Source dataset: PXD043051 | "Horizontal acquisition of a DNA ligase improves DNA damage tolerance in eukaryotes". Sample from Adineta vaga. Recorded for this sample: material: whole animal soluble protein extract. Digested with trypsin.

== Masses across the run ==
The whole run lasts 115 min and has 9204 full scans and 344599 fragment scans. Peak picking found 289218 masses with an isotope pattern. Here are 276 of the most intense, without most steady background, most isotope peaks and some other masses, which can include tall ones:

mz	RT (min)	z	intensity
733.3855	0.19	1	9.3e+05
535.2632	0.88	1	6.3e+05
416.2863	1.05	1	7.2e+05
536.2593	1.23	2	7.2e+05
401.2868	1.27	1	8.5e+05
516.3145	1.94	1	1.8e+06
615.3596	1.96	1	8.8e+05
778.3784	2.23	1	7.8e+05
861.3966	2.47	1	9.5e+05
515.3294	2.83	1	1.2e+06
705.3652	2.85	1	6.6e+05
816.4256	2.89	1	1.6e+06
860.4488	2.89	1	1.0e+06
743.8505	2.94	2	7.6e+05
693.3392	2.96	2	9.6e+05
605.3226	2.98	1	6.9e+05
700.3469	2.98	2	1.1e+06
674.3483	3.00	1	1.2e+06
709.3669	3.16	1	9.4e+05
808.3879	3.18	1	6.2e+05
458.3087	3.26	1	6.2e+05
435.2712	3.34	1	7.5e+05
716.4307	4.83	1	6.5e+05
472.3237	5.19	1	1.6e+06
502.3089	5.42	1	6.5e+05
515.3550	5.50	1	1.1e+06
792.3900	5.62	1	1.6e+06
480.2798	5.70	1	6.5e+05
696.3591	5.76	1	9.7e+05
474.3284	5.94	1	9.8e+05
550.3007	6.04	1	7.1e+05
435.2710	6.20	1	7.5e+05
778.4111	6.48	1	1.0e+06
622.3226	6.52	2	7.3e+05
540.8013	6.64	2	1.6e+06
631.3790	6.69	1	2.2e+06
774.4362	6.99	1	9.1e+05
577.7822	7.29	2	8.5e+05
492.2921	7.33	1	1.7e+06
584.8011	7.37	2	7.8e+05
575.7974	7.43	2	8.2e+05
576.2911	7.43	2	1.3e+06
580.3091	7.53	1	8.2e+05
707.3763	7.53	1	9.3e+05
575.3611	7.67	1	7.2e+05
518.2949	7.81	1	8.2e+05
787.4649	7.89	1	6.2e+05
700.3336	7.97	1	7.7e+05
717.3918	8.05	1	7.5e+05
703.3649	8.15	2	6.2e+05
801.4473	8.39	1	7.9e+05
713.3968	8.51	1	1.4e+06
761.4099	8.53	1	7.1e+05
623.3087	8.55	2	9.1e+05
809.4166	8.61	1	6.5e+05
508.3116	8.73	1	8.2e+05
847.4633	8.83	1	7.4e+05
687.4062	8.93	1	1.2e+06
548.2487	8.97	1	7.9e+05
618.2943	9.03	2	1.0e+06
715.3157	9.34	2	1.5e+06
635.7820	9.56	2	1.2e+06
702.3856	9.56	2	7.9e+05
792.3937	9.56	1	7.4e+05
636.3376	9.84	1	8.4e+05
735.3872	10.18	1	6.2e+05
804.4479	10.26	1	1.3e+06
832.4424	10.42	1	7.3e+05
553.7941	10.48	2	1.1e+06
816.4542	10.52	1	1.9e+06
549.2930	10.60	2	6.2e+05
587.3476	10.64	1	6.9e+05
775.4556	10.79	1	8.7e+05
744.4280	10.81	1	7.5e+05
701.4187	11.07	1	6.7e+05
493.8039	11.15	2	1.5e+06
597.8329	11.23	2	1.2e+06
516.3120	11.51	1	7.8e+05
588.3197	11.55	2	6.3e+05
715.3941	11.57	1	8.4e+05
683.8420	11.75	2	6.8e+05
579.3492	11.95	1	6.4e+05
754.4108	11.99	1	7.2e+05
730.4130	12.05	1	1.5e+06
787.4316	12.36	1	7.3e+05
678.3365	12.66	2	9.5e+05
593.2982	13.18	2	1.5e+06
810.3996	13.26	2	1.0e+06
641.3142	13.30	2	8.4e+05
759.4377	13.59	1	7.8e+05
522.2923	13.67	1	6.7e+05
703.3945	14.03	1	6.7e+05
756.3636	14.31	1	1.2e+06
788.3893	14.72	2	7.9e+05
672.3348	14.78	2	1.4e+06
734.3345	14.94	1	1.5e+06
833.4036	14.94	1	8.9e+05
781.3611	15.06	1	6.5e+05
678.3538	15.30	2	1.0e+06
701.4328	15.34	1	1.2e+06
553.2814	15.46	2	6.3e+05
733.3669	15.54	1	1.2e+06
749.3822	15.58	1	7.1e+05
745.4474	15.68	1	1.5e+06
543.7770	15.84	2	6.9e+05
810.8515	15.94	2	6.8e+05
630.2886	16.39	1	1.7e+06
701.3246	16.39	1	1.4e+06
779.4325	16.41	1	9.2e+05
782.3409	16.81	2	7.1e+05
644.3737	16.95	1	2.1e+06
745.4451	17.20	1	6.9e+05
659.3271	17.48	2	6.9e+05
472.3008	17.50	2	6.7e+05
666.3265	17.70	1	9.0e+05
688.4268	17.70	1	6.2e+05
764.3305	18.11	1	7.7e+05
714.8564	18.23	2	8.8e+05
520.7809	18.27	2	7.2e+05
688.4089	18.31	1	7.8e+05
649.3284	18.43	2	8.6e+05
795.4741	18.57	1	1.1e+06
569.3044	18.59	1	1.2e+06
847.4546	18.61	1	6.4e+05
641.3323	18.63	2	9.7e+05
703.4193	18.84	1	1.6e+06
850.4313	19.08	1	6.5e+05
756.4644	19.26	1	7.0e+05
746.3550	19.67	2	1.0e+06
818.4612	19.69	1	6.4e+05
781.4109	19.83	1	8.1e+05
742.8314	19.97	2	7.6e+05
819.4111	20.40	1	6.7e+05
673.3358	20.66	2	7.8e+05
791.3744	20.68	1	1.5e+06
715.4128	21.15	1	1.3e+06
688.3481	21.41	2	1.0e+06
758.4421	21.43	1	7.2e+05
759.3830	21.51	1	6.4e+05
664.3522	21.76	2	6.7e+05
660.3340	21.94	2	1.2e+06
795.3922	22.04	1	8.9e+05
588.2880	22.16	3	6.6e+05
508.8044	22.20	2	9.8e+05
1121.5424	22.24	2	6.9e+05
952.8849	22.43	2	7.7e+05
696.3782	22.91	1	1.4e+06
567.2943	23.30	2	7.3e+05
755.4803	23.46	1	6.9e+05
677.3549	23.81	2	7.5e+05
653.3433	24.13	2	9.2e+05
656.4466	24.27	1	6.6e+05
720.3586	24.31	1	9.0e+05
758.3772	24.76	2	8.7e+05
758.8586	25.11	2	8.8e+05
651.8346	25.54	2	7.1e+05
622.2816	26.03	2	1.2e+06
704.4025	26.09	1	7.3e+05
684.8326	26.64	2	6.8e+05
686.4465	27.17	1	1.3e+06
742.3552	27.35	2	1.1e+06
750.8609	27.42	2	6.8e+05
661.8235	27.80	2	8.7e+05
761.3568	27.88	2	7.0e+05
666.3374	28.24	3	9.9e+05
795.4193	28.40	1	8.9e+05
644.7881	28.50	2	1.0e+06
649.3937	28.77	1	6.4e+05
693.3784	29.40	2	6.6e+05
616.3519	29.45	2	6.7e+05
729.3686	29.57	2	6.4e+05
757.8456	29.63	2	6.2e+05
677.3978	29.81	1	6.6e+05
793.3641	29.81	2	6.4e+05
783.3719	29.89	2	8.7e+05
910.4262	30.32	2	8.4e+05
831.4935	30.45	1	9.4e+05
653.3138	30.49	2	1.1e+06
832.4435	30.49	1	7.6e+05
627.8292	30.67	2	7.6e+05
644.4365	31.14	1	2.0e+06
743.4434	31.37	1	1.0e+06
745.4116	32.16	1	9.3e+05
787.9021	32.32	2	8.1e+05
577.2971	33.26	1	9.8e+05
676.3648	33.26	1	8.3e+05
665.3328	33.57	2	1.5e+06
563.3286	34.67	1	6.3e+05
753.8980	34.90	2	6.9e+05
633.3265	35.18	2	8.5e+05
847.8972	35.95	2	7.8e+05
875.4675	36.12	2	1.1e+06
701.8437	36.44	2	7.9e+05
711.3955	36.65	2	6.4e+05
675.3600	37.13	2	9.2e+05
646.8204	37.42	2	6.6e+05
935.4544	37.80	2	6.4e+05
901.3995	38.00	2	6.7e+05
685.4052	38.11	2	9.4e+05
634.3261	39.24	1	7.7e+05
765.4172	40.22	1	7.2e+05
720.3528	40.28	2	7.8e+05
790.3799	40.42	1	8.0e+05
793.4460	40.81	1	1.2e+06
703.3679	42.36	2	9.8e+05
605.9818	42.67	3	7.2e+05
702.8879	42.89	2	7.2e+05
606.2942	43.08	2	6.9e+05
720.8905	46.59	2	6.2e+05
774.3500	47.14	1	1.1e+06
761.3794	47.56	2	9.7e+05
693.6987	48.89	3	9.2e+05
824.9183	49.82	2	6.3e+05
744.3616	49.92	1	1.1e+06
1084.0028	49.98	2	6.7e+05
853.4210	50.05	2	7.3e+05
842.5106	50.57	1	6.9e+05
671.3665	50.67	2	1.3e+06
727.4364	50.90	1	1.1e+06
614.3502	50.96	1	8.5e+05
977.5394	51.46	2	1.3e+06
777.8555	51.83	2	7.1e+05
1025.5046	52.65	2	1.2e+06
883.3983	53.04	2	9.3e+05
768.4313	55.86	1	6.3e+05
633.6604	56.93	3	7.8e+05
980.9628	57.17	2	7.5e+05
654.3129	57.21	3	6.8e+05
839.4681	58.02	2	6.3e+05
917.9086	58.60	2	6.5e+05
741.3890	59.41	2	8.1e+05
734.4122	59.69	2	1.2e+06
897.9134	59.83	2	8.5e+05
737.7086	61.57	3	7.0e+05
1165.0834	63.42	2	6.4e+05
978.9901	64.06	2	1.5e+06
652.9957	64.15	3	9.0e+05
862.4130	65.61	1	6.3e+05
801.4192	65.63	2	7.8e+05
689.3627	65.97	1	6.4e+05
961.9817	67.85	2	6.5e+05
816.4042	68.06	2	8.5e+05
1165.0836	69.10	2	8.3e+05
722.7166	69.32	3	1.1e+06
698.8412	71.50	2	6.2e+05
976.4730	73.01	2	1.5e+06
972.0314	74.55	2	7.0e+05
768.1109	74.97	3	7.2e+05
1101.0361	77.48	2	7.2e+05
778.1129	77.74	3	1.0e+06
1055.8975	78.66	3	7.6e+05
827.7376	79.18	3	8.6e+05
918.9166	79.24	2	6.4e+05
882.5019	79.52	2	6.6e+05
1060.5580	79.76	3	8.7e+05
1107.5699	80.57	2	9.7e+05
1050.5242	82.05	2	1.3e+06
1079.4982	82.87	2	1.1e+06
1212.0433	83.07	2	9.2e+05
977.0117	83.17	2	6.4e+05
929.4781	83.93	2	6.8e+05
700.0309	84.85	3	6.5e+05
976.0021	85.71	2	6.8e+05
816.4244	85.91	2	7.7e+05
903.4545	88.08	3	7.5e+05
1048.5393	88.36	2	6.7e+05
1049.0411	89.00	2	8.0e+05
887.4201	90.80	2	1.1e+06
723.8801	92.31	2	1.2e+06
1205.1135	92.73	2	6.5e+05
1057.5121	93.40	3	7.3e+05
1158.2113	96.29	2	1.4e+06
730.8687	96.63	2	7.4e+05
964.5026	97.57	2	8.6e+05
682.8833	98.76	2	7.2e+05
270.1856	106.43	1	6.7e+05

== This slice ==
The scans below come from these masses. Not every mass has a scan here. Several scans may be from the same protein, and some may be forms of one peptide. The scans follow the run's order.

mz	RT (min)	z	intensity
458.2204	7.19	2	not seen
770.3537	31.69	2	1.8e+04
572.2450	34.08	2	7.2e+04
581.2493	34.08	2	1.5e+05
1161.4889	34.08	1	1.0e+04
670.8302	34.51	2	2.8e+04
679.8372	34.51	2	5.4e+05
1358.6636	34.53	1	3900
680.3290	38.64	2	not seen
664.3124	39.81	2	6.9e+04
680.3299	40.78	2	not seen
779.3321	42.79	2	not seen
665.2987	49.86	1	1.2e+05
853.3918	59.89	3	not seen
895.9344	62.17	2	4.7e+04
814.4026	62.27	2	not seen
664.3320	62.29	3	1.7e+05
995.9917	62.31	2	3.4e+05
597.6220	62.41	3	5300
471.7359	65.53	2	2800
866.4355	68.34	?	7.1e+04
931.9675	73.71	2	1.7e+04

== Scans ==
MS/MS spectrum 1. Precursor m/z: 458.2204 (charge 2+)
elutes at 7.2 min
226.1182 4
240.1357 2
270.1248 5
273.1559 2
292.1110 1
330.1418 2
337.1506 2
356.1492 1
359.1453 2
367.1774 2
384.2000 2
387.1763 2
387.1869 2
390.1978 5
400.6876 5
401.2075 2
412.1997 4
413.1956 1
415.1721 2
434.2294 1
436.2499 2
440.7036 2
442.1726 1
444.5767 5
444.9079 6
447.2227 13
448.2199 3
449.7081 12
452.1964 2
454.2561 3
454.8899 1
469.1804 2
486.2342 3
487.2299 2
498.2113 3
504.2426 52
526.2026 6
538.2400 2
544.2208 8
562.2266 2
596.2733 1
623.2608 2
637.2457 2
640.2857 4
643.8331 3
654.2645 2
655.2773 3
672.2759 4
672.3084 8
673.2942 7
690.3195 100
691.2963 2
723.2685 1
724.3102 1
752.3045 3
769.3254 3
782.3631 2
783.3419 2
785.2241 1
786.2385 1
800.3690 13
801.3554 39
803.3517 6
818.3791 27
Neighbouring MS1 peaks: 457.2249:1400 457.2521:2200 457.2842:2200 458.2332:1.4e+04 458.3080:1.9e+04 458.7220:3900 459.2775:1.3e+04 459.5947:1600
Identified fragments:
y4: 390.1978
y5: 447.2227
y6: 504.2426
y7: 690.3195
y8: 818.3791
b2: 226.1182
b3: 412.1997
b7: 640.2857
b8: 769.3254
y6-H2O: 486.2342
y7-H2O: 672.3084
y7-NH3: 673.2942
y7-NH3++: 337.1506
y8-H2O: 800.3690
y8-NH3: 801.3554
y8-H2O++: 400.6876
b4-NH3: 452.1964
b7-NH3: 623.2608
b8-NH3: 752.3045
a3: 384.2000
parent-NH3++: 449.7081
First choice: PQWGGGGEK
Match probability: 99%

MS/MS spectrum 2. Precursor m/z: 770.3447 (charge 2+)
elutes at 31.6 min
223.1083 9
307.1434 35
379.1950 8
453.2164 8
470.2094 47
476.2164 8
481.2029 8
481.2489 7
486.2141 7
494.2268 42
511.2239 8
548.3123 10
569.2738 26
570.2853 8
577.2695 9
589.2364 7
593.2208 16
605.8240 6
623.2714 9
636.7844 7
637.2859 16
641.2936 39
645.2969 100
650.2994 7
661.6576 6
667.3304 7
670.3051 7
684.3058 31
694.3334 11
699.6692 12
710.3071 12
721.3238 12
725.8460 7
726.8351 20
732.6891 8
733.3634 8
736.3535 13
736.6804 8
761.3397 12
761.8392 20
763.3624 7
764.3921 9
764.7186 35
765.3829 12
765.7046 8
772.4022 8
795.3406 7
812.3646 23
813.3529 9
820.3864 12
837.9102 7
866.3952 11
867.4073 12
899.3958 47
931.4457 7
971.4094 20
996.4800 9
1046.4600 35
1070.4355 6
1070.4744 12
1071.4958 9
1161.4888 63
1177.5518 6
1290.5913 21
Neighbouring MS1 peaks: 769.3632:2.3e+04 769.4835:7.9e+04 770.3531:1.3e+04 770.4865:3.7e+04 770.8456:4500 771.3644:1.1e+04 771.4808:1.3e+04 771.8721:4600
Identified fragments:
y2: 307.1434
y3: 470.2094
y4: 569.2738
y5: 684.3058
y6: 812.3646
y7: 899.3958
y8: 1046.4600
y9: 1161.4888
y10++: 645.2969
y11++: 726.8351
b3: 379.1950
b4: 494.2268
b5: 641.2936
b8: 971.4094
b8++: 486.2141
b9: 1070.4744
y6-NH3: 795.3406
y10-NH3++: 636.7844
b4-H2O: 476.2164
b5-H2O: 623.2714
b6-H2O: 710.3071
a2: 223.1083
parent-H2O++: 761.3397
parent-NH3++: 761.8392
First choice: SYKDFSQDVYC(cam)K
Match probability: 99%

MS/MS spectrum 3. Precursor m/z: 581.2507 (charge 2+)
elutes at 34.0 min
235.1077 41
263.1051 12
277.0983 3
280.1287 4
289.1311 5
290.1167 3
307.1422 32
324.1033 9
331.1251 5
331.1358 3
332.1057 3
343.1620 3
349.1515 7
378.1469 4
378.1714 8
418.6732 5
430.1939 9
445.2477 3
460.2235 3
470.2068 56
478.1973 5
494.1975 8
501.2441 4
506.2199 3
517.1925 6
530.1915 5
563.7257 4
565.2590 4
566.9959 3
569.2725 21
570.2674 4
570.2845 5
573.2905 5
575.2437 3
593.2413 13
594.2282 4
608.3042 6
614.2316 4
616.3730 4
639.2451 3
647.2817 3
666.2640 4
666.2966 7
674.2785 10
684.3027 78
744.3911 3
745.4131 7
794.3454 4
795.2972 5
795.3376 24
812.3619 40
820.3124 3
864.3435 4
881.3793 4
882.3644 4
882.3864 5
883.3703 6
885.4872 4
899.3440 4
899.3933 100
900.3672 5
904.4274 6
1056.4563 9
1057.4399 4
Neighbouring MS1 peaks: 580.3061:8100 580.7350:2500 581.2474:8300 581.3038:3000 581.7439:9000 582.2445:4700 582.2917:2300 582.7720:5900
Relative to scan 2, this peptide measures about 378.19 Da lighter. Shared peaks include that scan's y2, y3, y4, y5, y6 and y7. Moved by the same mass: that scan's b5 to 263.1051 (b2 here).
Identified fragments:
y2: 307.1422
y3: 470.2068
y4: 569.2725
y5: 684.3027
y6: 812.3619
y7: 899.3933
b2: 263.1051
b4: 478.1973
y2-H2O: 289.1311
y2-NH3: 290.1167
y5-H2O: 666.2966
y6-H2O: 794.3454
y6-NH3: 795.3376
y7-H2O: 881.3793
y7-NH3: 882.3644
b6-H2O: 674.2785
a2: 235.1077
int YC(cam): 324.1033
int SQD: 331.1251
int QDV: 343.1620
int SQDV: 430.1939
First choice: DFSQDVYC(cam)K
Match probability: 99%

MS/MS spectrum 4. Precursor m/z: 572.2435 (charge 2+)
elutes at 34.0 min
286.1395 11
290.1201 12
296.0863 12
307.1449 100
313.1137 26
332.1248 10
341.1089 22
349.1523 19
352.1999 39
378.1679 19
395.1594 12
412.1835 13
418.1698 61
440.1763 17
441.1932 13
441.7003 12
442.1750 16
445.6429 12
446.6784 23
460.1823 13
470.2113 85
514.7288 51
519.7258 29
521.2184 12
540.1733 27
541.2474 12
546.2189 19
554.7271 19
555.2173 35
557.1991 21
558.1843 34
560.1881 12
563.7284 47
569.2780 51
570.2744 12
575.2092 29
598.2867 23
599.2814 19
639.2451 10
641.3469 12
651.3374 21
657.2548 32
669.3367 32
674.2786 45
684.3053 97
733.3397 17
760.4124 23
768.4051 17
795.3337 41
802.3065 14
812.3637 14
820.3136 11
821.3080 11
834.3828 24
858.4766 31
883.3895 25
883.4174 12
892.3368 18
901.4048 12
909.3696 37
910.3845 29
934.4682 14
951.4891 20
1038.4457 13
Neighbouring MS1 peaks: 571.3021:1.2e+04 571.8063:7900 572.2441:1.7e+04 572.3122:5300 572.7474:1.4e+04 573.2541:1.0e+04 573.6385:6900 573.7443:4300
Against scan 3, this peptide measures about 18.01 Da lighter. The peaks in common include scan 3's y2, y3, y4, y5 and y6. Moved by the same mass: scan 3's b4 to 460.1823.
Identified fragments:
y2: 307.1449
y3: 470.2113
y4: 569.2780
y5: 684.3053
y6: 812.3637
y7++: 441.1932
y8++: 514.7288
b3: 332.1248
b4: 460.1823
b5: 575.2092
b6: 674.2786
y2-NH3: 290.1201
y6-NH3: 795.3337
b4-H2O: 442.1750
b5-H2O: 557.1991
b5-NH3: 558.1843
b6-NH3: 657.2548
b7-NH3: 820.3136
parent-NH3++: 563.7284
int S(-h2o)QD: 313.1137
int DVY: 378.1679
int S(-h2o)QDV: 412.1835
First choice: DFS(-h2o)QDVYC(cam)K
Match probability: 85%
Next best: D(-h2o)FSQDVYC(cam)K, probability 5%
The peaks do not settle the modification site.

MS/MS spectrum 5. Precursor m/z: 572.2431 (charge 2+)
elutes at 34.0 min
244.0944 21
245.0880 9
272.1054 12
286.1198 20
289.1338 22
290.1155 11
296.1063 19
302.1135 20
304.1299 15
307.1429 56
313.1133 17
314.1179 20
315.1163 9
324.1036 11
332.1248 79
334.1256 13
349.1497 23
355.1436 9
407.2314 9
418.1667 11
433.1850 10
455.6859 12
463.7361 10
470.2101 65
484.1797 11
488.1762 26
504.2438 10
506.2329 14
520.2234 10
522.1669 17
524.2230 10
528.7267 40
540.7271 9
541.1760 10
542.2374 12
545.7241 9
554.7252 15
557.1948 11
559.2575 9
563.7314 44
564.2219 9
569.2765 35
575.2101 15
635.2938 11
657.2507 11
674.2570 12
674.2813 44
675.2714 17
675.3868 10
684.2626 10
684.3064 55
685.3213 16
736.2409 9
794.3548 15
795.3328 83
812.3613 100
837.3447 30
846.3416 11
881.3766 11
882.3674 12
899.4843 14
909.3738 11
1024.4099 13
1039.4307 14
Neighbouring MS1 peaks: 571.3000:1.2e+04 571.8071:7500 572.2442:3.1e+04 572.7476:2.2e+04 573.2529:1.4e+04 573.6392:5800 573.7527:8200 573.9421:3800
The same precursor as scan 4 and at about the same time. A modification may sit on another residue here, which would move the fragments between the two sites. Recurring here: scan 4's b3, b5, b6, y2, y3, y4, y5 and y6.
Identified fragments:
y2: 307.1429
y3: 470.2101
y4: 569.2765
y5: 684.3064
y6: 812.3613
b2: 245.0880
b3: 332.1248
b5: 575.2101
b6: 674.2813
b7: 837.3447
y2-H2O: 289.1338
y2-NH3: 290.1155
y6-H2O: 794.3548
y6-NH3: 795.3328
y7-H2O: 881.3766
y7-NH3: 882.3674
b3-H2O: 314.1179
b5-H2O: 557.1948
b6-NH3: 657.2507
a3: 304.1299
parent-NH3++: 563.7314
int QD: 244.0944
int YC(cam)-CO: 296.1063
int YC(cam): 324.1036
First choice: D(-h2o)FSQDVYC(cam)K
Match probability: 80%
Next best: DFS(-h2o)QDVYC(cam)K, probability 10%
The peaks do not settle the modification site.

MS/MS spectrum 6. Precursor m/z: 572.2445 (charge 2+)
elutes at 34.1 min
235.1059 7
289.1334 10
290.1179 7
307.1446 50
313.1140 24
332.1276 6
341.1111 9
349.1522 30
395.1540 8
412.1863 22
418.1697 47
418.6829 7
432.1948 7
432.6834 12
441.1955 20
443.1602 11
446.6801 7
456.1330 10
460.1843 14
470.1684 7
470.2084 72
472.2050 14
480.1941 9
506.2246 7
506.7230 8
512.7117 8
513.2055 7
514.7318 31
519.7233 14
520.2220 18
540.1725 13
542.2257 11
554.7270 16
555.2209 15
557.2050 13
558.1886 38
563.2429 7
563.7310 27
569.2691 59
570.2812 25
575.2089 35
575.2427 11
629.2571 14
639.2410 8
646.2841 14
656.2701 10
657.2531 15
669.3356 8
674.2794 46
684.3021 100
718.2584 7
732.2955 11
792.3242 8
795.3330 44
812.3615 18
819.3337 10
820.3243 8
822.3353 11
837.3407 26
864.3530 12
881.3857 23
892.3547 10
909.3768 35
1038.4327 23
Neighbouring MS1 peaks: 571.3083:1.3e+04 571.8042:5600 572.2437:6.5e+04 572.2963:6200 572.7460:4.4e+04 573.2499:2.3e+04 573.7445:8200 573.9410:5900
The same precursor as scan 4 and at about the same time. Recurring here: scan 4's b6, y2, y3, y4, y5, y6, y7++ and y8++.
Identified fragments:
y2: 307.1446
y3: 470.2084
y4: 569.2691
y5: 684.3021
y6: 812.3615
y7: 881.3857
y7++: 441.1955
y8++: 514.7318
b3: 332.1276
b4: 460.1843
b5: 575.2089
b6: 674.2794
b7: 837.3407
y2-H2O: 289.1334
y2-NH3: 290.1179
y6-NH3: 795.3330
y7-NH3: 864.3530
y7-H2O++: 432.1948
y7-NH3++: 432.6834
b4-NH3: 443.1602
b5-H2O: 557.2050
b5-NH3: 558.1886
b6-H2O: 656.2701
b6-NH3: 657.2531
b7-H2O: 819.3337
b7-NH3: 820.3243
a2: 235.1059
a6: 646.2841
parent-H2O++: 563.2429
parent-NH3++: 563.7310
int S(-h2o)QD: 313.1140
int S(-h2o)QDV: 412.1863
int QDVY: 506.2246
First choice: DFS(-h2o)QDVYC(cam)K
Match probability: 90%

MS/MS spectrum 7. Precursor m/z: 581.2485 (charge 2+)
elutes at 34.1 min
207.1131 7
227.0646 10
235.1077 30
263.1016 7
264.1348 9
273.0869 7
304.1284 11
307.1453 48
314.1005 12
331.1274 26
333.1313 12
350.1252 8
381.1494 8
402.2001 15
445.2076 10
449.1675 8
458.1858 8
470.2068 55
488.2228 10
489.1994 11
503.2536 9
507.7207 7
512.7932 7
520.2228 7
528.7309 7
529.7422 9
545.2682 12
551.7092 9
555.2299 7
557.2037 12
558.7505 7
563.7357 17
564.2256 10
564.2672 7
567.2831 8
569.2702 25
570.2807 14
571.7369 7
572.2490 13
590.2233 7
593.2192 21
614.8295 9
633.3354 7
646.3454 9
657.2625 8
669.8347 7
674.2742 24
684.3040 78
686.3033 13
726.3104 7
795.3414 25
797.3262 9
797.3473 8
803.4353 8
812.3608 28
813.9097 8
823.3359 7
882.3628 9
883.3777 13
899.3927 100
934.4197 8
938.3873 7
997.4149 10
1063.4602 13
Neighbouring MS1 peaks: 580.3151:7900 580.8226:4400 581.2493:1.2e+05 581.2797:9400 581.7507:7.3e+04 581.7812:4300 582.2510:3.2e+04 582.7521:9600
The same precursor as scan 3 and at about the same time. Recurring here: scan 3's b2, y2, y3, y4, y5, y6 and y7.
Identified fragments:
y2: 307.1453
y3: 470.2068
y4: 569.2702
y5: 684.3040
y6: 812.3608
y7: 899.3927
b2: 263.1016
b5: 593.2192
y6-NH3: 795.3414
y7-NH3: 882.3628
b6-H2O: 674.2742
a2: 235.1077
parent-H2O++: 572.2490
int SQD: 331.1274
First choice: DFSQDVYC(cam)K
Match probability: 99%

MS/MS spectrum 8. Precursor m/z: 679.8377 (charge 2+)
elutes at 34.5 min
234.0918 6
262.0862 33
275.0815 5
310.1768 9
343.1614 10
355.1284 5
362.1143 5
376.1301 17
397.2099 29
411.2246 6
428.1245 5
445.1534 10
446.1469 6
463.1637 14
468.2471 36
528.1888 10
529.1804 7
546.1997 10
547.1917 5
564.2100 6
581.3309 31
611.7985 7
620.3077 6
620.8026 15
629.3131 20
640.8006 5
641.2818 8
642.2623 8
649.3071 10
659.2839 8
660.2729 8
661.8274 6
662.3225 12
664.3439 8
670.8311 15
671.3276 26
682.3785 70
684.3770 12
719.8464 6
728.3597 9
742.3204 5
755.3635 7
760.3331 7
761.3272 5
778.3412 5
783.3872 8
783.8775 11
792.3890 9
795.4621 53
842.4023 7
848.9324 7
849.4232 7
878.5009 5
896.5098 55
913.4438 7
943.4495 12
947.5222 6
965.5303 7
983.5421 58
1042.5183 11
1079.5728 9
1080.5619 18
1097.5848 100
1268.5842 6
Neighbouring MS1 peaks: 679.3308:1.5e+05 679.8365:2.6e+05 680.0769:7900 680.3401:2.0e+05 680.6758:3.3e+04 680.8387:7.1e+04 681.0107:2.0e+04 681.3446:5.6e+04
Identified fragments:
y2: 310.1768
y3: 397.2099
y4: 468.2471
y5: 581.3309
y6: 682.3785
y7: 795.4621
y8: 896.5098
y9: 983.5421
y10: 1097.5848
y11++: 629.3131
b2: 262.0862
b3: 376.1301
b4: 463.1637
b5: 564.2100
b7: 778.3412
y8-H2O: 878.5009
y9-H2O: 965.5303
y10-H2O: 1079.5728
y10-NH3: 1080.5619
y11-H2O++: 620.3077
y11-NH3++: 620.8026
b4-H2O: 445.1534
b5-H2O: 546.1997
b6-H2O: 659.2839
b6-NH3: 660.2729
b7-H2O: 760.3331
a2: 234.0918
parent-H2O++: 670.8311
parent-NH3++: 671.3276
int C(cam)N: 275.0815
int C(cam)NS: 362.1143
First choice: TC(cam)NSTLTLASYK
Match probability: 99%

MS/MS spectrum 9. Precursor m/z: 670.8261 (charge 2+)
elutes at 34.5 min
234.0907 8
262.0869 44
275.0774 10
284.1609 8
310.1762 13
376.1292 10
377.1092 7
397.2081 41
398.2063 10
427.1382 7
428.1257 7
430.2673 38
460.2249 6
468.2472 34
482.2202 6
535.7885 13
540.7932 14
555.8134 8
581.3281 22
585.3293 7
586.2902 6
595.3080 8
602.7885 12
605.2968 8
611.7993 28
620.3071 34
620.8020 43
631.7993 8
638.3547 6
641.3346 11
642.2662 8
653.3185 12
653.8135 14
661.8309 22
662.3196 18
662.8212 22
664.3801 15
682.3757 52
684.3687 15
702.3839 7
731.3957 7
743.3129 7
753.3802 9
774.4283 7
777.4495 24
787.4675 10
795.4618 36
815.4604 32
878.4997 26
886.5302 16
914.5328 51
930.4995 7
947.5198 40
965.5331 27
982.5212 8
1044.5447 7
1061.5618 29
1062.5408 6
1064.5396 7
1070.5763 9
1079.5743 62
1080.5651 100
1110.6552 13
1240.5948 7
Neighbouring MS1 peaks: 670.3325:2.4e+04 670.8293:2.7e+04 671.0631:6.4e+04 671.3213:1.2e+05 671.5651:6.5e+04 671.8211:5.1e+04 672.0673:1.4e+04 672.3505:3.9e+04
Relative to scan 8, the neutral mass is about 18.02 Da lighter. Recurring here: scan 8's b2, b3, y2, y3, y4, y5, y6 and y7. Moved by the same mass, divided by the ion's charge: scan 8's y8 to 878.4997, y9 to 965.5331, y10 to 1079.5743, y11++ to 620.3071.
Identified fragments:
y2: 310.1762
y3: 397.2081
y4: 468.2472
y5: 581.3281
y6: 682.3757
y7: 795.4618
y8: 878.4997
y9: 965.5331
y10: 1079.5743
y11++: 620.3071
b2: 262.0869
b3: 376.1292
y7-H2O: 777.4495
y9-H2O: 947.5198
y10-H2O: 1061.5618
y10-NH3: 1062.5408
y11-NH3++: 611.7993
a2: 234.0907
parent-H2O++: 661.8309
parent-NH3++: 662.3196
int ST(-h2o)L: 284.1609
int NST(-h2o)L: 398.2063
parent-NH3++ isotope: 662.8212
First choice: TC(cam)NST(-h2o)LTLASYK
Match probability: 55%
Next best: TC(cam)NS(-h2o)TLTLASYK, probability 35%
The peaks do not settle the modification site.

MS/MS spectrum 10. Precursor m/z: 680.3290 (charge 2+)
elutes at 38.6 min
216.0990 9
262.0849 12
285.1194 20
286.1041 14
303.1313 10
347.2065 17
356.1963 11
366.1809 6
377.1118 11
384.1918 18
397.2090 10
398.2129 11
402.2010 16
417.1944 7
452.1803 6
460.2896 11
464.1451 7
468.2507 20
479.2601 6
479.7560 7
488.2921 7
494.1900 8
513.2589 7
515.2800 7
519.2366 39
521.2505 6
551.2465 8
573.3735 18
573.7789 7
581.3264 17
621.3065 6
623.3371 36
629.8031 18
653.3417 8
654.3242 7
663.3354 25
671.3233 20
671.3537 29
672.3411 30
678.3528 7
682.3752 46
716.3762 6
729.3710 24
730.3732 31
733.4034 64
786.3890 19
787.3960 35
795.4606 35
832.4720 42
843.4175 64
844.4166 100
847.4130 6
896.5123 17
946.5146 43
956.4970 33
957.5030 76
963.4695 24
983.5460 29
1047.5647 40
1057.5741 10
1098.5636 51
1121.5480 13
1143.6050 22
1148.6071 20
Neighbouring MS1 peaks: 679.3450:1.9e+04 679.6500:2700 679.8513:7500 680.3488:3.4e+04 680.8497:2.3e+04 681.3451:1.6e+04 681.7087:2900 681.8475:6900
Relative to scan 8, this peptide measures about 0.98 Da heavier. Recurring here: scan 8's b2, y3, y4, y5, y6, y7, y8 and y9. Moved by the same mass, divided by the ion's charge: that scan's b3 to 377.1118, b4 to 464.1451, y10 to 1098.5636, y11++ to 629.8031.
Identified fragments:
y3: 397.2090
y4: 468.2507
y5: 581.3264
y6: 682.3752
y7: 795.4606
y8: 896.5123
y9: 983.5460
y10: 1098.5636
y11++: 629.8031
b2: 262.0849
b3: 377.1118
b4: 464.1451
parent-H2O++: 671.3233
First choice: TC(cam)N(deam)STLTLASYK
Match probability: 99%

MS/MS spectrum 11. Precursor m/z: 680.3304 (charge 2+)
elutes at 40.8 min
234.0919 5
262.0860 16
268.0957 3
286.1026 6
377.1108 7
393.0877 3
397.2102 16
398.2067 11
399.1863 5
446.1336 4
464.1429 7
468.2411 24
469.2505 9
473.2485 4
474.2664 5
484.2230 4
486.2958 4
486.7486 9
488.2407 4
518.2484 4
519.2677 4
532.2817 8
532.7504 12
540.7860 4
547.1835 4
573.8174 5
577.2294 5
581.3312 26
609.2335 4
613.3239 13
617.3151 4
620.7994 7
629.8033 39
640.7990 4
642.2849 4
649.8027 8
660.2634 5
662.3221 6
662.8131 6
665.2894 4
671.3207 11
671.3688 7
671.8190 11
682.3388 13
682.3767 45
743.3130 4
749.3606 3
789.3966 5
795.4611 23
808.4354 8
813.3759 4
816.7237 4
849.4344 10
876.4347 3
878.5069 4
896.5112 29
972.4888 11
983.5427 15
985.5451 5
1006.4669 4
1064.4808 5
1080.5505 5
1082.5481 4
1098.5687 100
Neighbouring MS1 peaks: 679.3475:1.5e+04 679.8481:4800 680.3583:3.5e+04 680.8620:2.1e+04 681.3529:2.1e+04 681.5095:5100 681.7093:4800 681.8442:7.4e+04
Same precursor as scan 10, but 2 min later. Shared peaks include that scan's y4, y5, y6, y7, y8, y9, y10 and y11++.
Identified fragments:
y3: 397.2102
y4: 468.2411
y5: 581.3312
y6: 682.3767
y7: 795.4611
y8: 896.5112
y9: 983.5427
y10: 1098.5687
y11++: 629.8033
b2: 262.0860
b3: 377.1108
b4: 464.1429
y8-H2O: 878.5069
y10-H2O: 1080.5505
y10-H2O++: 540.7860
y11-H2O++: 620.7994
b4-H2O: 446.1336
b5-H2O: 547.1835
b6-H2O: 660.2634
a2: 234.0919
parent-H2O++: 671.3207
parent-NH3++: 671.8190
First choice: TC(cam)N(deam)STLTLASYK
Match probability: 99%

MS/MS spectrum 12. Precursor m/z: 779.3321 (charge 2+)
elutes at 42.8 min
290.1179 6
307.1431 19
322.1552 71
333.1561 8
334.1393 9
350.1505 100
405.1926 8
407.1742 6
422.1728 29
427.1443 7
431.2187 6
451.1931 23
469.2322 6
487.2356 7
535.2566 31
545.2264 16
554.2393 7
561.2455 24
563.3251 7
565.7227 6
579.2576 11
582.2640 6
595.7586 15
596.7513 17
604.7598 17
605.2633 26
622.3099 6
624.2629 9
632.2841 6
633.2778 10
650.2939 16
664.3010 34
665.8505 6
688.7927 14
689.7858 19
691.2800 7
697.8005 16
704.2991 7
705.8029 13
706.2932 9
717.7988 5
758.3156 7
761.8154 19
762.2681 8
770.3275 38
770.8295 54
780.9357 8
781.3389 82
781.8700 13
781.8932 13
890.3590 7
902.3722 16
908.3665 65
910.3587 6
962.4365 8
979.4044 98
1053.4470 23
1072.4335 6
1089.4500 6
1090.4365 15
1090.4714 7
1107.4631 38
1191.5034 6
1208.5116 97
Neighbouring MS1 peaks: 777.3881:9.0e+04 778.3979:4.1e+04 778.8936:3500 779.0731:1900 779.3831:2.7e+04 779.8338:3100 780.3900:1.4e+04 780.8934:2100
Identified fragments:
y2: 307.1431
y3: 422.1728
y4: 535.2566
y5: 664.3010
y7: 908.3665
y8: 979.4044
y9: 1107.4631
y9++: 554.2393
y10: 1208.5116
y10++: 604.7598
y11++: 697.8005
b2: 350.1505
b3: 451.1931
b4: 579.2576
b5: 650.2939
y2-NH3: 290.1179
y7-H2O: 890.3590
y9-H2O: 1089.4500
y9-NH3: 1090.4365
y9-H2O++: 545.2264
y10-H2O++: 595.7586
y11-H2O++: 688.7927
b4-H2O: 561.2455
b5-H2O: 632.2841
a2: 322.1552
parent-H2O++: 770.3275
parent-H2O++ isotope: 770.8295
First choice: YWTQAEDELDC(cam)K
Match probability: 99%

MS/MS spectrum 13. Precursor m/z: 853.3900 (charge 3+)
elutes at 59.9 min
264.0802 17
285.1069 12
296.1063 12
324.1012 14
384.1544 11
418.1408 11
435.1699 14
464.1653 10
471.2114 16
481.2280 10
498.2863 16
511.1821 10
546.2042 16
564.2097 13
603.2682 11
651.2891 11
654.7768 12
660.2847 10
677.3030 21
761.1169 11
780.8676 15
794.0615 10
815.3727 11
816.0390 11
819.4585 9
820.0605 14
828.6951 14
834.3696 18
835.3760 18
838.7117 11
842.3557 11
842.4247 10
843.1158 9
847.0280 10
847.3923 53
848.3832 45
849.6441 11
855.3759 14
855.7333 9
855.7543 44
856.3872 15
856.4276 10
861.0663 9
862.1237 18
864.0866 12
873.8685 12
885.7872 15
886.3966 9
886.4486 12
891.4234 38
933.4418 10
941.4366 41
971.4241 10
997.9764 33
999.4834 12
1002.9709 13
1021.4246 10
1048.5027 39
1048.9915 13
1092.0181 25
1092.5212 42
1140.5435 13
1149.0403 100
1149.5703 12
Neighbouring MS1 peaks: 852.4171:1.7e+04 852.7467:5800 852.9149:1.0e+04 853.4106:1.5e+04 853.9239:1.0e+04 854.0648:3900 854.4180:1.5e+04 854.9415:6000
Identified fragments:
y13++: 834.3696
y15++: 941.4366
y16++: 997.9764
y17++: 1048.5027
y18++: 1092.0181
y19++: 1149.0403
b5: 564.2097
b8: 891.4234
parent-H2O+++: 847.3923
y18++ isotope: 1092.5212
First choice: TC(cam)NSTLTLASYK(cam)DFSQDVYC(cam)K
Match probability: 25%

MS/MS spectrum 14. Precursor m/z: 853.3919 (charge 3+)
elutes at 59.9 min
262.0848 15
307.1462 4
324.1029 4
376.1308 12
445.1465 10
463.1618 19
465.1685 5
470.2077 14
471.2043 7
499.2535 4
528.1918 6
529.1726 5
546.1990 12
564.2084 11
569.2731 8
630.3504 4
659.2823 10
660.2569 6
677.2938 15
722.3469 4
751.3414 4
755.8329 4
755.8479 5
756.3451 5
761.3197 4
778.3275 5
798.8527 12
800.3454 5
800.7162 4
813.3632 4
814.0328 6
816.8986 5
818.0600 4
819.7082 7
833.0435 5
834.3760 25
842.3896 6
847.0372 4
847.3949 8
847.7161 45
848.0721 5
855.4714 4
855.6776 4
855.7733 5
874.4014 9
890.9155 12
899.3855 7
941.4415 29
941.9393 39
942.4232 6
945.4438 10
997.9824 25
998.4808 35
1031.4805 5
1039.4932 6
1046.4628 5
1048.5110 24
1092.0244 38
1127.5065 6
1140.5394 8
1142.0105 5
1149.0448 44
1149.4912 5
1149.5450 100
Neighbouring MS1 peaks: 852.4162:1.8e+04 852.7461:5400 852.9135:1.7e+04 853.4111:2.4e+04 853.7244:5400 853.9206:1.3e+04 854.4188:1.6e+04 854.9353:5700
Relative to scan 2, the neutral mass is about 1018.48 Da heavier. The peaks in common include that scan's y2, y3, y4, y7 and y8.
Identified fragments:
y2: 307.1462
y3: 470.2077
y4: 569.2731
y7: 899.3855
y8: 1046.4628
y12++: 798.8527
y13++: 834.3760
y14++: 890.9155
y15++: 941.4415
y16++: 997.9824
y17++: 1048.5110
y18++: 1092.0244
y19++: 1149.0448
y20+++: 819.7082
b2: 262.0848
b3: 376.1308
b4: 463.1618
b5: 564.2084
b6: 677.2938
y17-H2O++: 1039.4932
y19-NH3++: 1140.5394
b4-H2O: 445.1465
b5-H2O: 546.1990
b6-H2O: 659.2823
b7-NH3: 761.3197
b8-NH3: 874.4014
b9-NH3: 945.4438
b10-H2O: 1031.4805
parent-H2O+++: 847.3949
parent-NH3+++: 847.7161
int YC(cam): 324.1029
y15++ isotope: 941.9393
y16++ isotope: 998.4808
y19++ isotope: 1149.5450
First choice: TC(cam)NSTLTLASYK(cam)DFSQDVYC(cam)K
Match probability: 65%

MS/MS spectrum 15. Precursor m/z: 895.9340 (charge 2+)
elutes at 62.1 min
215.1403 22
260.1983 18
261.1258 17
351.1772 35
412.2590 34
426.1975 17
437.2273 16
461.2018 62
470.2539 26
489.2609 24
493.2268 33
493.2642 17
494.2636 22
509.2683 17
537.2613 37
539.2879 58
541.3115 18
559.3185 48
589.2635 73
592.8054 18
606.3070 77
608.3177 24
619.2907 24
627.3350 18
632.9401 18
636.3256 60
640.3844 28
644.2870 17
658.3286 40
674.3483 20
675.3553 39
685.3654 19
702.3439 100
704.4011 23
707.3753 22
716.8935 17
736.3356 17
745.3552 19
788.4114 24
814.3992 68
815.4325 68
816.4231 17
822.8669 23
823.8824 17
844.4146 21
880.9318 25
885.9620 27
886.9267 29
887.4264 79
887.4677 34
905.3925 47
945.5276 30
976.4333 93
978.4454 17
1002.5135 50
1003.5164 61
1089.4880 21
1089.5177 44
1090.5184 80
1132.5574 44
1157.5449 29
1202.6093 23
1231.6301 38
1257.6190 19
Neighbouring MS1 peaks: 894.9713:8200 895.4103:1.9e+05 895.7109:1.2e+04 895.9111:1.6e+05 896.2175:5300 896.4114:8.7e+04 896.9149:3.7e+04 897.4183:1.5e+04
Identified fragments:
y3: 470.2539
y5: 658.3286
y6: 745.3552
y7: 905.3925
y8: 976.4333
y9: 1089.5177
y10: 1202.6093
y14++: 814.3992
b2: 261.1258
b4: 461.2018
b5: 589.2635
b6: 702.3439
b7: 815.4325
b14++: 822.8669
y10-H2O++: 592.8054
a6: 674.3483
parent-H2O++: 886.9267
parent-NH3++: 887.4264
int PAEQ: 426.1975
First choice: YPAEQLLAC(cam)SSTWHK
Match probability: 99%

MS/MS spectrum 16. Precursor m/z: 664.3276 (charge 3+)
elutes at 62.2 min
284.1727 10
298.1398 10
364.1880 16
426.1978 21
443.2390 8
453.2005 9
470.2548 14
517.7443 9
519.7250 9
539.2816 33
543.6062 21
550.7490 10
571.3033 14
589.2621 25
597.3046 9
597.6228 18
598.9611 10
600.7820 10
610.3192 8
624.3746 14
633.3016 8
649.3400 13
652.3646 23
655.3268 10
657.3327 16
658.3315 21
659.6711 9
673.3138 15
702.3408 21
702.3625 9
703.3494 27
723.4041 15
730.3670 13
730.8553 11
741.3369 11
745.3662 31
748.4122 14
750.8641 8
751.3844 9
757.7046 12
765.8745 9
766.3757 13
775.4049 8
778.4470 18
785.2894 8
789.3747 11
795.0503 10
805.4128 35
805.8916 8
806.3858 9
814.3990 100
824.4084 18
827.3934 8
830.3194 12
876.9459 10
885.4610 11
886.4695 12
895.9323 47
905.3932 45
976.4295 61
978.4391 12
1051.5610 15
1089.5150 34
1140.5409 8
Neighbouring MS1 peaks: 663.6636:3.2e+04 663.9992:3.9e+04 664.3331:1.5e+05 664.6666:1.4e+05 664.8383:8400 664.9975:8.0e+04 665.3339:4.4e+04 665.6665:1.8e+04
Against scan 15, the neutral mass is about 200.11 Da heavier. Recurring here: that scan's y3, y5, y6, y7, y8, y9 and y14++. Moved by the same mass: scan 15's b5 to 789.3747 (b7 here).
Identified fragments:
y2: 284.1727
y3: 470.2548
y4: 571.3033
y5: 658.3315
y6: 745.3662
y7: 905.3932
y7++: 453.2005
y8: 976.4295
y9: 1089.5150
y13++: 765.8745
y14++: 814.3990
y15++: 895.9323
y15+++: 597.6228
b3: 364.1880
b7: 789.3747
y14-NH3++: 805.8916
int PAE: 298.1398
int PAEQ: 426.1978
int PAEQL: 539.2816
int PAEQLL: 652.3646
y13++ isotope: 766.3757
First choice: TVYPAEQLLAC(cam)SSTWHK
Match probability: 99%

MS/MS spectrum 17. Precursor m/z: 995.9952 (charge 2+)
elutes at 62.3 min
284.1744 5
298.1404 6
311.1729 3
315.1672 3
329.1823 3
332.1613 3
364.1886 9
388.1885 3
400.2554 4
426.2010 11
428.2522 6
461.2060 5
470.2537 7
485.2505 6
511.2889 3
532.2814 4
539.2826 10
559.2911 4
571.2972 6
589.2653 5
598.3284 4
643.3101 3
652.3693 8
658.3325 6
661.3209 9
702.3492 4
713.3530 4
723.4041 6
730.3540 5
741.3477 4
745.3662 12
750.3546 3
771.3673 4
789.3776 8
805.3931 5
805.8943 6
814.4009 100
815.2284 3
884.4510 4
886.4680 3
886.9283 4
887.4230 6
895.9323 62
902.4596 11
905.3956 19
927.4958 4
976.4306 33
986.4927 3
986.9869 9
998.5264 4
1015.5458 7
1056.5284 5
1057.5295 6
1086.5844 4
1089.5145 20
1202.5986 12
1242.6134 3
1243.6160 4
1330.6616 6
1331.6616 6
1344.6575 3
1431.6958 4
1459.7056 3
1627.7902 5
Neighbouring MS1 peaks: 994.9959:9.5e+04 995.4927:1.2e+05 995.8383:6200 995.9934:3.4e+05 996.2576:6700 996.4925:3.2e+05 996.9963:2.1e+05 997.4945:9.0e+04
Same neutral mass as scan 16, at another charge and at about the same time. The peaks in common include that scan's y4, y5, y6, y7, y8, y9, y14++ and y15++.
Identified fragments:
y2: 284.1744
y3: 470.2537
y4: 571.2972
y5: 658.3325
y6: 745.3662
y7: 905.3956
y8: 976.4306
y9: 1089.5145
y10: 1202.5986
y11: 1330.6616
y12: 1459.7056
y12++: 730.3540
y14: 1627.7902
y14++: 814.4009
y15++: 895.9323
b3: 364.1886
b5: 532.2814
b6: 661.3209
b7: 789.3776
b8: 902.4596
b9: 1015.5458
b10: 1086.5844
y14-H2O++: 805.3931
y14-NH3++: 805.8943
y15-H2O++: 886.9283
y15-NH3++: 887.4230
b6-H2O: 643.3101
b7-H2O: 771.3673
b8-H2O: 884.4510
b9-NH3: 998.5264
parent-H2O++: 986.9869
int PAE: 298.1404
int YPA: 332.1613
int PAEQ: 426.2010
int YPAE: 461.2060
int PAEQL: 539.2826
int PAEQLL: 652.3693
y11 isotope: 1331.6616
First choice: TVYPAEQLLAC(cam)SSTWHK
Match probability: 99%

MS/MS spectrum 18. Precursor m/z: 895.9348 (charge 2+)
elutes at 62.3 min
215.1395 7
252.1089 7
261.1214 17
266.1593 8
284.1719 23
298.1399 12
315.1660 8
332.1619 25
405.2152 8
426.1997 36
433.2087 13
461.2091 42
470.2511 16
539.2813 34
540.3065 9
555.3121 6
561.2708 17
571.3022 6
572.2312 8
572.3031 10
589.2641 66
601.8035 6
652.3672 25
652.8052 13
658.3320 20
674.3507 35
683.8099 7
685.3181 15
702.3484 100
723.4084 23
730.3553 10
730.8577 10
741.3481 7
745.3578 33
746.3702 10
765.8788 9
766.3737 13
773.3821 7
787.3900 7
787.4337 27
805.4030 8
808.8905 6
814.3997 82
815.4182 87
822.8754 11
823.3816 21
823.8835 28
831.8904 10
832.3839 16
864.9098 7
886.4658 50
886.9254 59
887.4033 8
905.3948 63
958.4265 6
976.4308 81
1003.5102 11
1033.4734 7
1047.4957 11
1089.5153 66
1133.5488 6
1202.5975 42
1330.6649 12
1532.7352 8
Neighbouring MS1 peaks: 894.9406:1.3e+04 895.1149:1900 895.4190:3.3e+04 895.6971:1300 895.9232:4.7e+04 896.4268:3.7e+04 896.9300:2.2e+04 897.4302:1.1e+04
The same precursor as scan 15 and at about the same time. Recurring here: scan 15's y3, y5, y6, y7, y8, y9, y10 and y14++.
Identified fragments:
y2: 284.1719
y3: 470.2511
y4: 571.3022
y5: 658.3320
y6: 745.3578
y7: 905.3948
y8: 976.4308
y9: 1089.5153
y10: 1202.5975
y10++: 601.8035
y11: 1330.6649
y12++: 730.3553
y13++: 765.8788
y14++: 814.3997
b2: 261.1214
b3: 332.1619
b4: 461.2091
b5: 589.2641
b6: 702.3484
b7: 815.4182
b8: 886.4658
b10: 1133.5488
b14++: 822.8754
y2-H2O: 266.1593
y8-H2O: 958.4265
y14-H2O++: 805.4030
b5-NH3: 572.2312
b6-NH3: 685.3181
a4: 433.2087
a5: 561.2708
a6: 674.3507
a7: 787.4337
parent-H2O++: 886.9254
parent-NH3++: 887.4033
int PAE: 298.1399
int PAEQ: 426.1997
int PAEQL: 539.2813
int PAEQLL: 652.3672
y12++ isotope: 730.8577
y13++ isotope: 766.3737
b14++ isotope: 823.3816
b14++ 2nd isotope: 823.8835
First choice: YPAEQLLAC(cam)SSTWHK
Match probability: 99%

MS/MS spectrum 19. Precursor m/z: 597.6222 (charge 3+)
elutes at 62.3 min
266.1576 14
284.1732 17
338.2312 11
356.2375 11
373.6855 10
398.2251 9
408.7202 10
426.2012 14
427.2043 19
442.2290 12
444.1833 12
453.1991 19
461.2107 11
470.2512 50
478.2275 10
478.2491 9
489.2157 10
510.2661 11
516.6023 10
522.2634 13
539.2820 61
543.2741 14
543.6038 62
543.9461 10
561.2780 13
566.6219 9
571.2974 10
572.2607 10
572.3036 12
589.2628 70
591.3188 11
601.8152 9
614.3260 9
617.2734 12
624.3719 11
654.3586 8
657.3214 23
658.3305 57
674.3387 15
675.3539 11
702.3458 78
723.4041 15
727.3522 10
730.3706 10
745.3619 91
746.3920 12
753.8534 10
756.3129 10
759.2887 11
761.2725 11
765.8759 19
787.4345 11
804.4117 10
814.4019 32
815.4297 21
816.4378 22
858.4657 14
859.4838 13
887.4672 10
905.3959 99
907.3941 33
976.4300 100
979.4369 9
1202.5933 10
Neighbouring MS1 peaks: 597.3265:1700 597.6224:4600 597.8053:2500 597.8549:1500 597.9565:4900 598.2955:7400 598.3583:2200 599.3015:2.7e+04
The same neutral mass as scan 15, in a different charge state and at about the same time. The peaks in common include scan 15's b7, y3, y5, y6, y7, y8, y10 and y14++.
Identified fragments:
y2: 284.1732
y3: 470.2512
y4: 571.2974
y5: 658.3305
y6: 745.3619
y7: 905.3959
y7++: 453.1991
y8: 976.4300
y10: 1202.5933
y13++: 765.8759
y14++: 814.4019
b4: 461.2107
b5: 589.2628
b6: 702.3458
b7: 815.4297
y6-H2O: 727.3522
y11-NH3++: 657.3214
a7: 787.4345
int PAEQ: 426.2012
int AEQL: 442.2290
int PAEQL: 539.2820
b7 isotope: 816.4378
First choice: YPAEQLLAC(cam)SSTWHK
Match probability: 99%

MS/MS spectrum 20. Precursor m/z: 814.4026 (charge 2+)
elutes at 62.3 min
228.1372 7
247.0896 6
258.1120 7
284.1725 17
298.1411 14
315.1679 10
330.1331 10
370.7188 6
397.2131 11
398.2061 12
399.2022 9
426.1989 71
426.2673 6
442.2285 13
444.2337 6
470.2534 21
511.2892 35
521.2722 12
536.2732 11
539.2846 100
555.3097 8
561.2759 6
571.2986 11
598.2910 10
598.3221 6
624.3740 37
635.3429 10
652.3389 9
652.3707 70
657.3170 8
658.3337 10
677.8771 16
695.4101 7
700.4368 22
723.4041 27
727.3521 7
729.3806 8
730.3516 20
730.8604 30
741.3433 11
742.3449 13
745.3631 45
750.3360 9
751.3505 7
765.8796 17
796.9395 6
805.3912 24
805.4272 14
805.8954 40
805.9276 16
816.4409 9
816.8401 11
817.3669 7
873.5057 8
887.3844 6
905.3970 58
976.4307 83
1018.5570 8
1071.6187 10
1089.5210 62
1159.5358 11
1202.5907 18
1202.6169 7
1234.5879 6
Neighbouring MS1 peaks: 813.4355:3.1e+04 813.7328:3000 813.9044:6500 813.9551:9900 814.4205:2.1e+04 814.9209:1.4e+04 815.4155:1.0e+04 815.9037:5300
Compared with scan 19, the neutral mass is about 163.05 Da lighter. Recurring here: scan 19's y3, y4, y5, y6, y7, y8, y10 and y13++. Shifted by that mass: that scan's b5 to 426.1989 (b4 here), b6 to 539.2846 (b5 here), b7 to 652.3707 (b6 here).
Identified fragments:
y2: 284.1725
y3: 470.2534
y4: 571.2986
y5: 658.3337
y6: 745.3631
y7: 905.3970
y8: 976.4307
y9: 1089.5210
y10: 1202.5907
y12++: 730.3516
y13++: 765.8796
b3: 298.1411
b4: 426.1989
b5: 539.2846
b6: 652.3707
b7: 723.4041
b13++: 741.3433
y6-H2O: 727.3521
y7-H2O: 887.3844
y11-NH3++: 657.3170
b5-H2O: 521.2722
b6-NH3: 635.3429
a4: 398.2061
a5: 511.2892
a6: 624.3740
a7: 695.4101
parent-H2O++: 805.3912
parent-NH3++: 805.8954
int AEQL: 442.2285
First choice: PAEQLLAC(cam)SSTWHK
Match probability: 99%

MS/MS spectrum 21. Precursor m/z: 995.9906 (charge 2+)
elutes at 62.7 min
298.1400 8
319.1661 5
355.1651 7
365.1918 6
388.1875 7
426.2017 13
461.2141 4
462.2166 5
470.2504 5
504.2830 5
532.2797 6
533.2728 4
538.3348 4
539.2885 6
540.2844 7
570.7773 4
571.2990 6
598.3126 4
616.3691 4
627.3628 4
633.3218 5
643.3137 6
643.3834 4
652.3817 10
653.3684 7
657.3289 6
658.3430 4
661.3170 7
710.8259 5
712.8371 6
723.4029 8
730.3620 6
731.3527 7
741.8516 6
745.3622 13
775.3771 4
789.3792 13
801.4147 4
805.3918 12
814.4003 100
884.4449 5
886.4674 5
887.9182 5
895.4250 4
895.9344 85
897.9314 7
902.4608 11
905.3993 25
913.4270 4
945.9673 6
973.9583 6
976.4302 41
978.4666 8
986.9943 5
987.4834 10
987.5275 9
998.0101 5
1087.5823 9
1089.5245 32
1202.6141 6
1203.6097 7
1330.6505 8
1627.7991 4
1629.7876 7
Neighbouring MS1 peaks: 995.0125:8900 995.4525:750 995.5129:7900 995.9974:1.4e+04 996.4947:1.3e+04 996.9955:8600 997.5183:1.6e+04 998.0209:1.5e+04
Same neutral mass as scan 16, at another charge and at about the same time. Recurring here: scan 16's y4, y5, y6, y7, y8, y9, y14++ and y15++.
Identified fragments:
y3: 470.2504
y4: 571.2990
y5: 658.3430
y6: 745.3622
y7: 905.3993
y8: 976.4302
y9: 1089.5245
y10: 1202.6141
y11: 1330.6505
y12++: 730.3620
y14: 1627.7991
y14++: 814.4003
y15++: 895.9344
b5: 532.2797
b6: 661.3170
b7: 789.3792
b8: 902.4608
y11-NH3++: 657.3289
y14-H2O++: 805.3918
b6-H2O: 643.3137
b8-H2O: 884.4449
a5: 504.2830
a6: 633.3218
parent-H2O++: 986.9943
parent-NH3++: 987.4834
int PAE: 298.1400
int PAEQ: 426.2017
y10 isotope: 1203.6097
First choice: TVYPAEQLLAC(cam)SSTWHK
Match probability: 99%

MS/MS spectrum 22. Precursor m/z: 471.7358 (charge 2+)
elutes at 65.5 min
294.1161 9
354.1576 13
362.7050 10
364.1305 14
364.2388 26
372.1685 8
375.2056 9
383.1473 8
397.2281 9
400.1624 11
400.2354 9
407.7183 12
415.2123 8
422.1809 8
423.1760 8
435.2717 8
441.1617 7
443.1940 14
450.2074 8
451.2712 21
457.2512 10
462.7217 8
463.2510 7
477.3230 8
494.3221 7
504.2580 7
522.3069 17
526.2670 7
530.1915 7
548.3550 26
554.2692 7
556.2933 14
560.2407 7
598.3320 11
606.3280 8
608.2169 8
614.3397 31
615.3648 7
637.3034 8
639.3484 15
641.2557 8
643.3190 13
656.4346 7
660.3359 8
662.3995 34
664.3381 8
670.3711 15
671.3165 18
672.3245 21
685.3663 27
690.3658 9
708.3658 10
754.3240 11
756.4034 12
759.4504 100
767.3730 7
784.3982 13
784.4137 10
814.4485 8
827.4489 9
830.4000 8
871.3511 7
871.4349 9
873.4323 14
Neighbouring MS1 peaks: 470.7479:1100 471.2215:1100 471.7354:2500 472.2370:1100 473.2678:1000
Identified fragments: no assignments
First choice: unidentified

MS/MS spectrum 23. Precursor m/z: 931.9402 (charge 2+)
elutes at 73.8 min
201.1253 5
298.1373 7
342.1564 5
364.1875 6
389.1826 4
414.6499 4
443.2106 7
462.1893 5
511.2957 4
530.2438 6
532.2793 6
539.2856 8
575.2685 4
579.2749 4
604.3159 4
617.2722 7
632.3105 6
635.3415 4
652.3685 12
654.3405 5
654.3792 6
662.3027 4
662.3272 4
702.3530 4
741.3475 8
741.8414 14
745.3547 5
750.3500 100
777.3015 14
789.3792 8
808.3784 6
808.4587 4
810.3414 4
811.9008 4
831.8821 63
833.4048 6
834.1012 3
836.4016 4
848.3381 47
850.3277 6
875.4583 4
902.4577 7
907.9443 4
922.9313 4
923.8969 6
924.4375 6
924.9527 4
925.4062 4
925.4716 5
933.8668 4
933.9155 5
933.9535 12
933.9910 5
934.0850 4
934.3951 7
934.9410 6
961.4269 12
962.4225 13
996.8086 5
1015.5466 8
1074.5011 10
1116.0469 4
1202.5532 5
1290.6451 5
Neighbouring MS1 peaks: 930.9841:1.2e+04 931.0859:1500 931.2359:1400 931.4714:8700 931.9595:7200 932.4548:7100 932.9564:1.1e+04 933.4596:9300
Relative to scan 16, the neutral mass is about 128.10 Da lighter. The peaks in common include scan 16's b3 and b7. Shifted by that mass: that scan's y3 to 342.1564 (y2 here), y4 to 443.2106 (y3 here), y5 to 530.2438 (y4 here), y6 to 617.2722 (y5 here), y7 to 777.3015 (y6 here).
Identified fragments:
y2: 342.1564
y3: 443.2106
y4: 530.2438
y5: 617.2722
y6: 777.3015
y7: 848.3381
y8: 961.4269
y9: 1074.5011
y10: 1202.5532
y13++: 750.3500
y14++: 831.8821
b2: 201.1253
b3: 364.1875
b5: 532.2793
b7: 789.3792
b8: 902.4577
b9: 1015.5466
y13-H2O++: 741.3475
y13-NH3++: 741.8414
parent-H2O++: 922.9313
int PAEQL: 539.2856
int PAEQLL: 652.3685
y8 isotope: 962.4225
First choice: TVYPAEQLLAC(cam)SSTWH
Match probability: 99%

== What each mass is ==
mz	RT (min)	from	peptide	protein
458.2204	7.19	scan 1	PQWGGGGEK	LIM zinc-binding domain-containing protein (A0A813PC30)
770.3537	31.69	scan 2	SYKDFSQDVYC(cam)K	LIM zinc-binding domain-containing protein (A0A813PC30)
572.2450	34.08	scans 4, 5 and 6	DFS(-h2o)QDVYC(cam)K	LIM zinc-binding domain-containing protein (A0A813PC30)
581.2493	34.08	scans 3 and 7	DFSQDVYC(cam)K	LIM zinc-binding domain-containing protein (A0A813PC30)
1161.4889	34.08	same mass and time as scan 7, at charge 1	DFSQDVYC(cam)K	LIM zinc-binding domain-containing protein (A0A813PC30)
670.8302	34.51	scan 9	TC(cam)NST(-h2o)LTLASYK (site uncertain)	LIM zinc-binding domain-containing protein (A0A813PC30)
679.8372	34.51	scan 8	TC(cam)NSTLTLASYK	LIM zinc-binding domain-containing protein (A0A813PC30)
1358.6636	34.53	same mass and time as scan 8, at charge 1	TC(cam)NSTLTLASYK	LIM zinc-binding domain-containing protein (A0A813PC30)
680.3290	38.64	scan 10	TC(cam)N(deam)STLTLASYK	LIM zinc-binding domain-containing protein (A0A813PC30)
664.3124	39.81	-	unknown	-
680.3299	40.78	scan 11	TC(cam)N(deam)STLTLASYK	LIM zinc-binding domain-containing protein (A0A813PC30)
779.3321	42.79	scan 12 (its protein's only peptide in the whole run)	YWTQAEDELDC(cam)K	Uncharacterized protein (A0A814NT50) (rests on one peptide)
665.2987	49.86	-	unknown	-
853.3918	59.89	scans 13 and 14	TC(cam)NSTLTLASYK(cam)DFSQDVYC(cam)K (uncertain)	LIM zinc-binding domain-containing protein (A0A813PC30), if the peptide is right
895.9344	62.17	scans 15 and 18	YPAEQLLAC(cam)SSTWHK	LIM zinc-binding domain-containing protein (A0A813PC30)
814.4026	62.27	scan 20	PAEQLLAC(cam)SSTWHK	LIM zinc-binding domain-containing protein (A0A813PC30)
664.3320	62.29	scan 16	TVYPAEQLLAC(cam)SSTWHK	LIM zinc-binding domain-containing protein (A0A813PC30)
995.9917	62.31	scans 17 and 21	TVYPAEQLLAC(cam)SSTWHK	LIM zinc-binding domain-containing protein (A0A813PC30)
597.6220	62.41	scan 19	YPAEQLLAC(cam)SSTWHK	LIM zinc-binding domain-containing protein (A0A813PC30)
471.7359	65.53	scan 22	unknown	-
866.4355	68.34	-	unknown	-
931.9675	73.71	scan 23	TVYPAEQLLAC(cam)SSTWH	LIM zinc-binding domain-containing protein (A0A813PC30)

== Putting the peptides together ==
- Scans 1, 2, 3, 4, 5, 6, 7, 8, 9, 10, 11, 15, 16, 17, 18, 19, 20, 21 and 23: 8 peptides of LIM zinc-binding domain-containing protein (EDS130_LOCUS2260, A0A813PC30, Adineta ricciae). These scans cover residues 2-10, 17-33 and 40-60 of its 102 residues. Scans 13 and 14 may belong here too.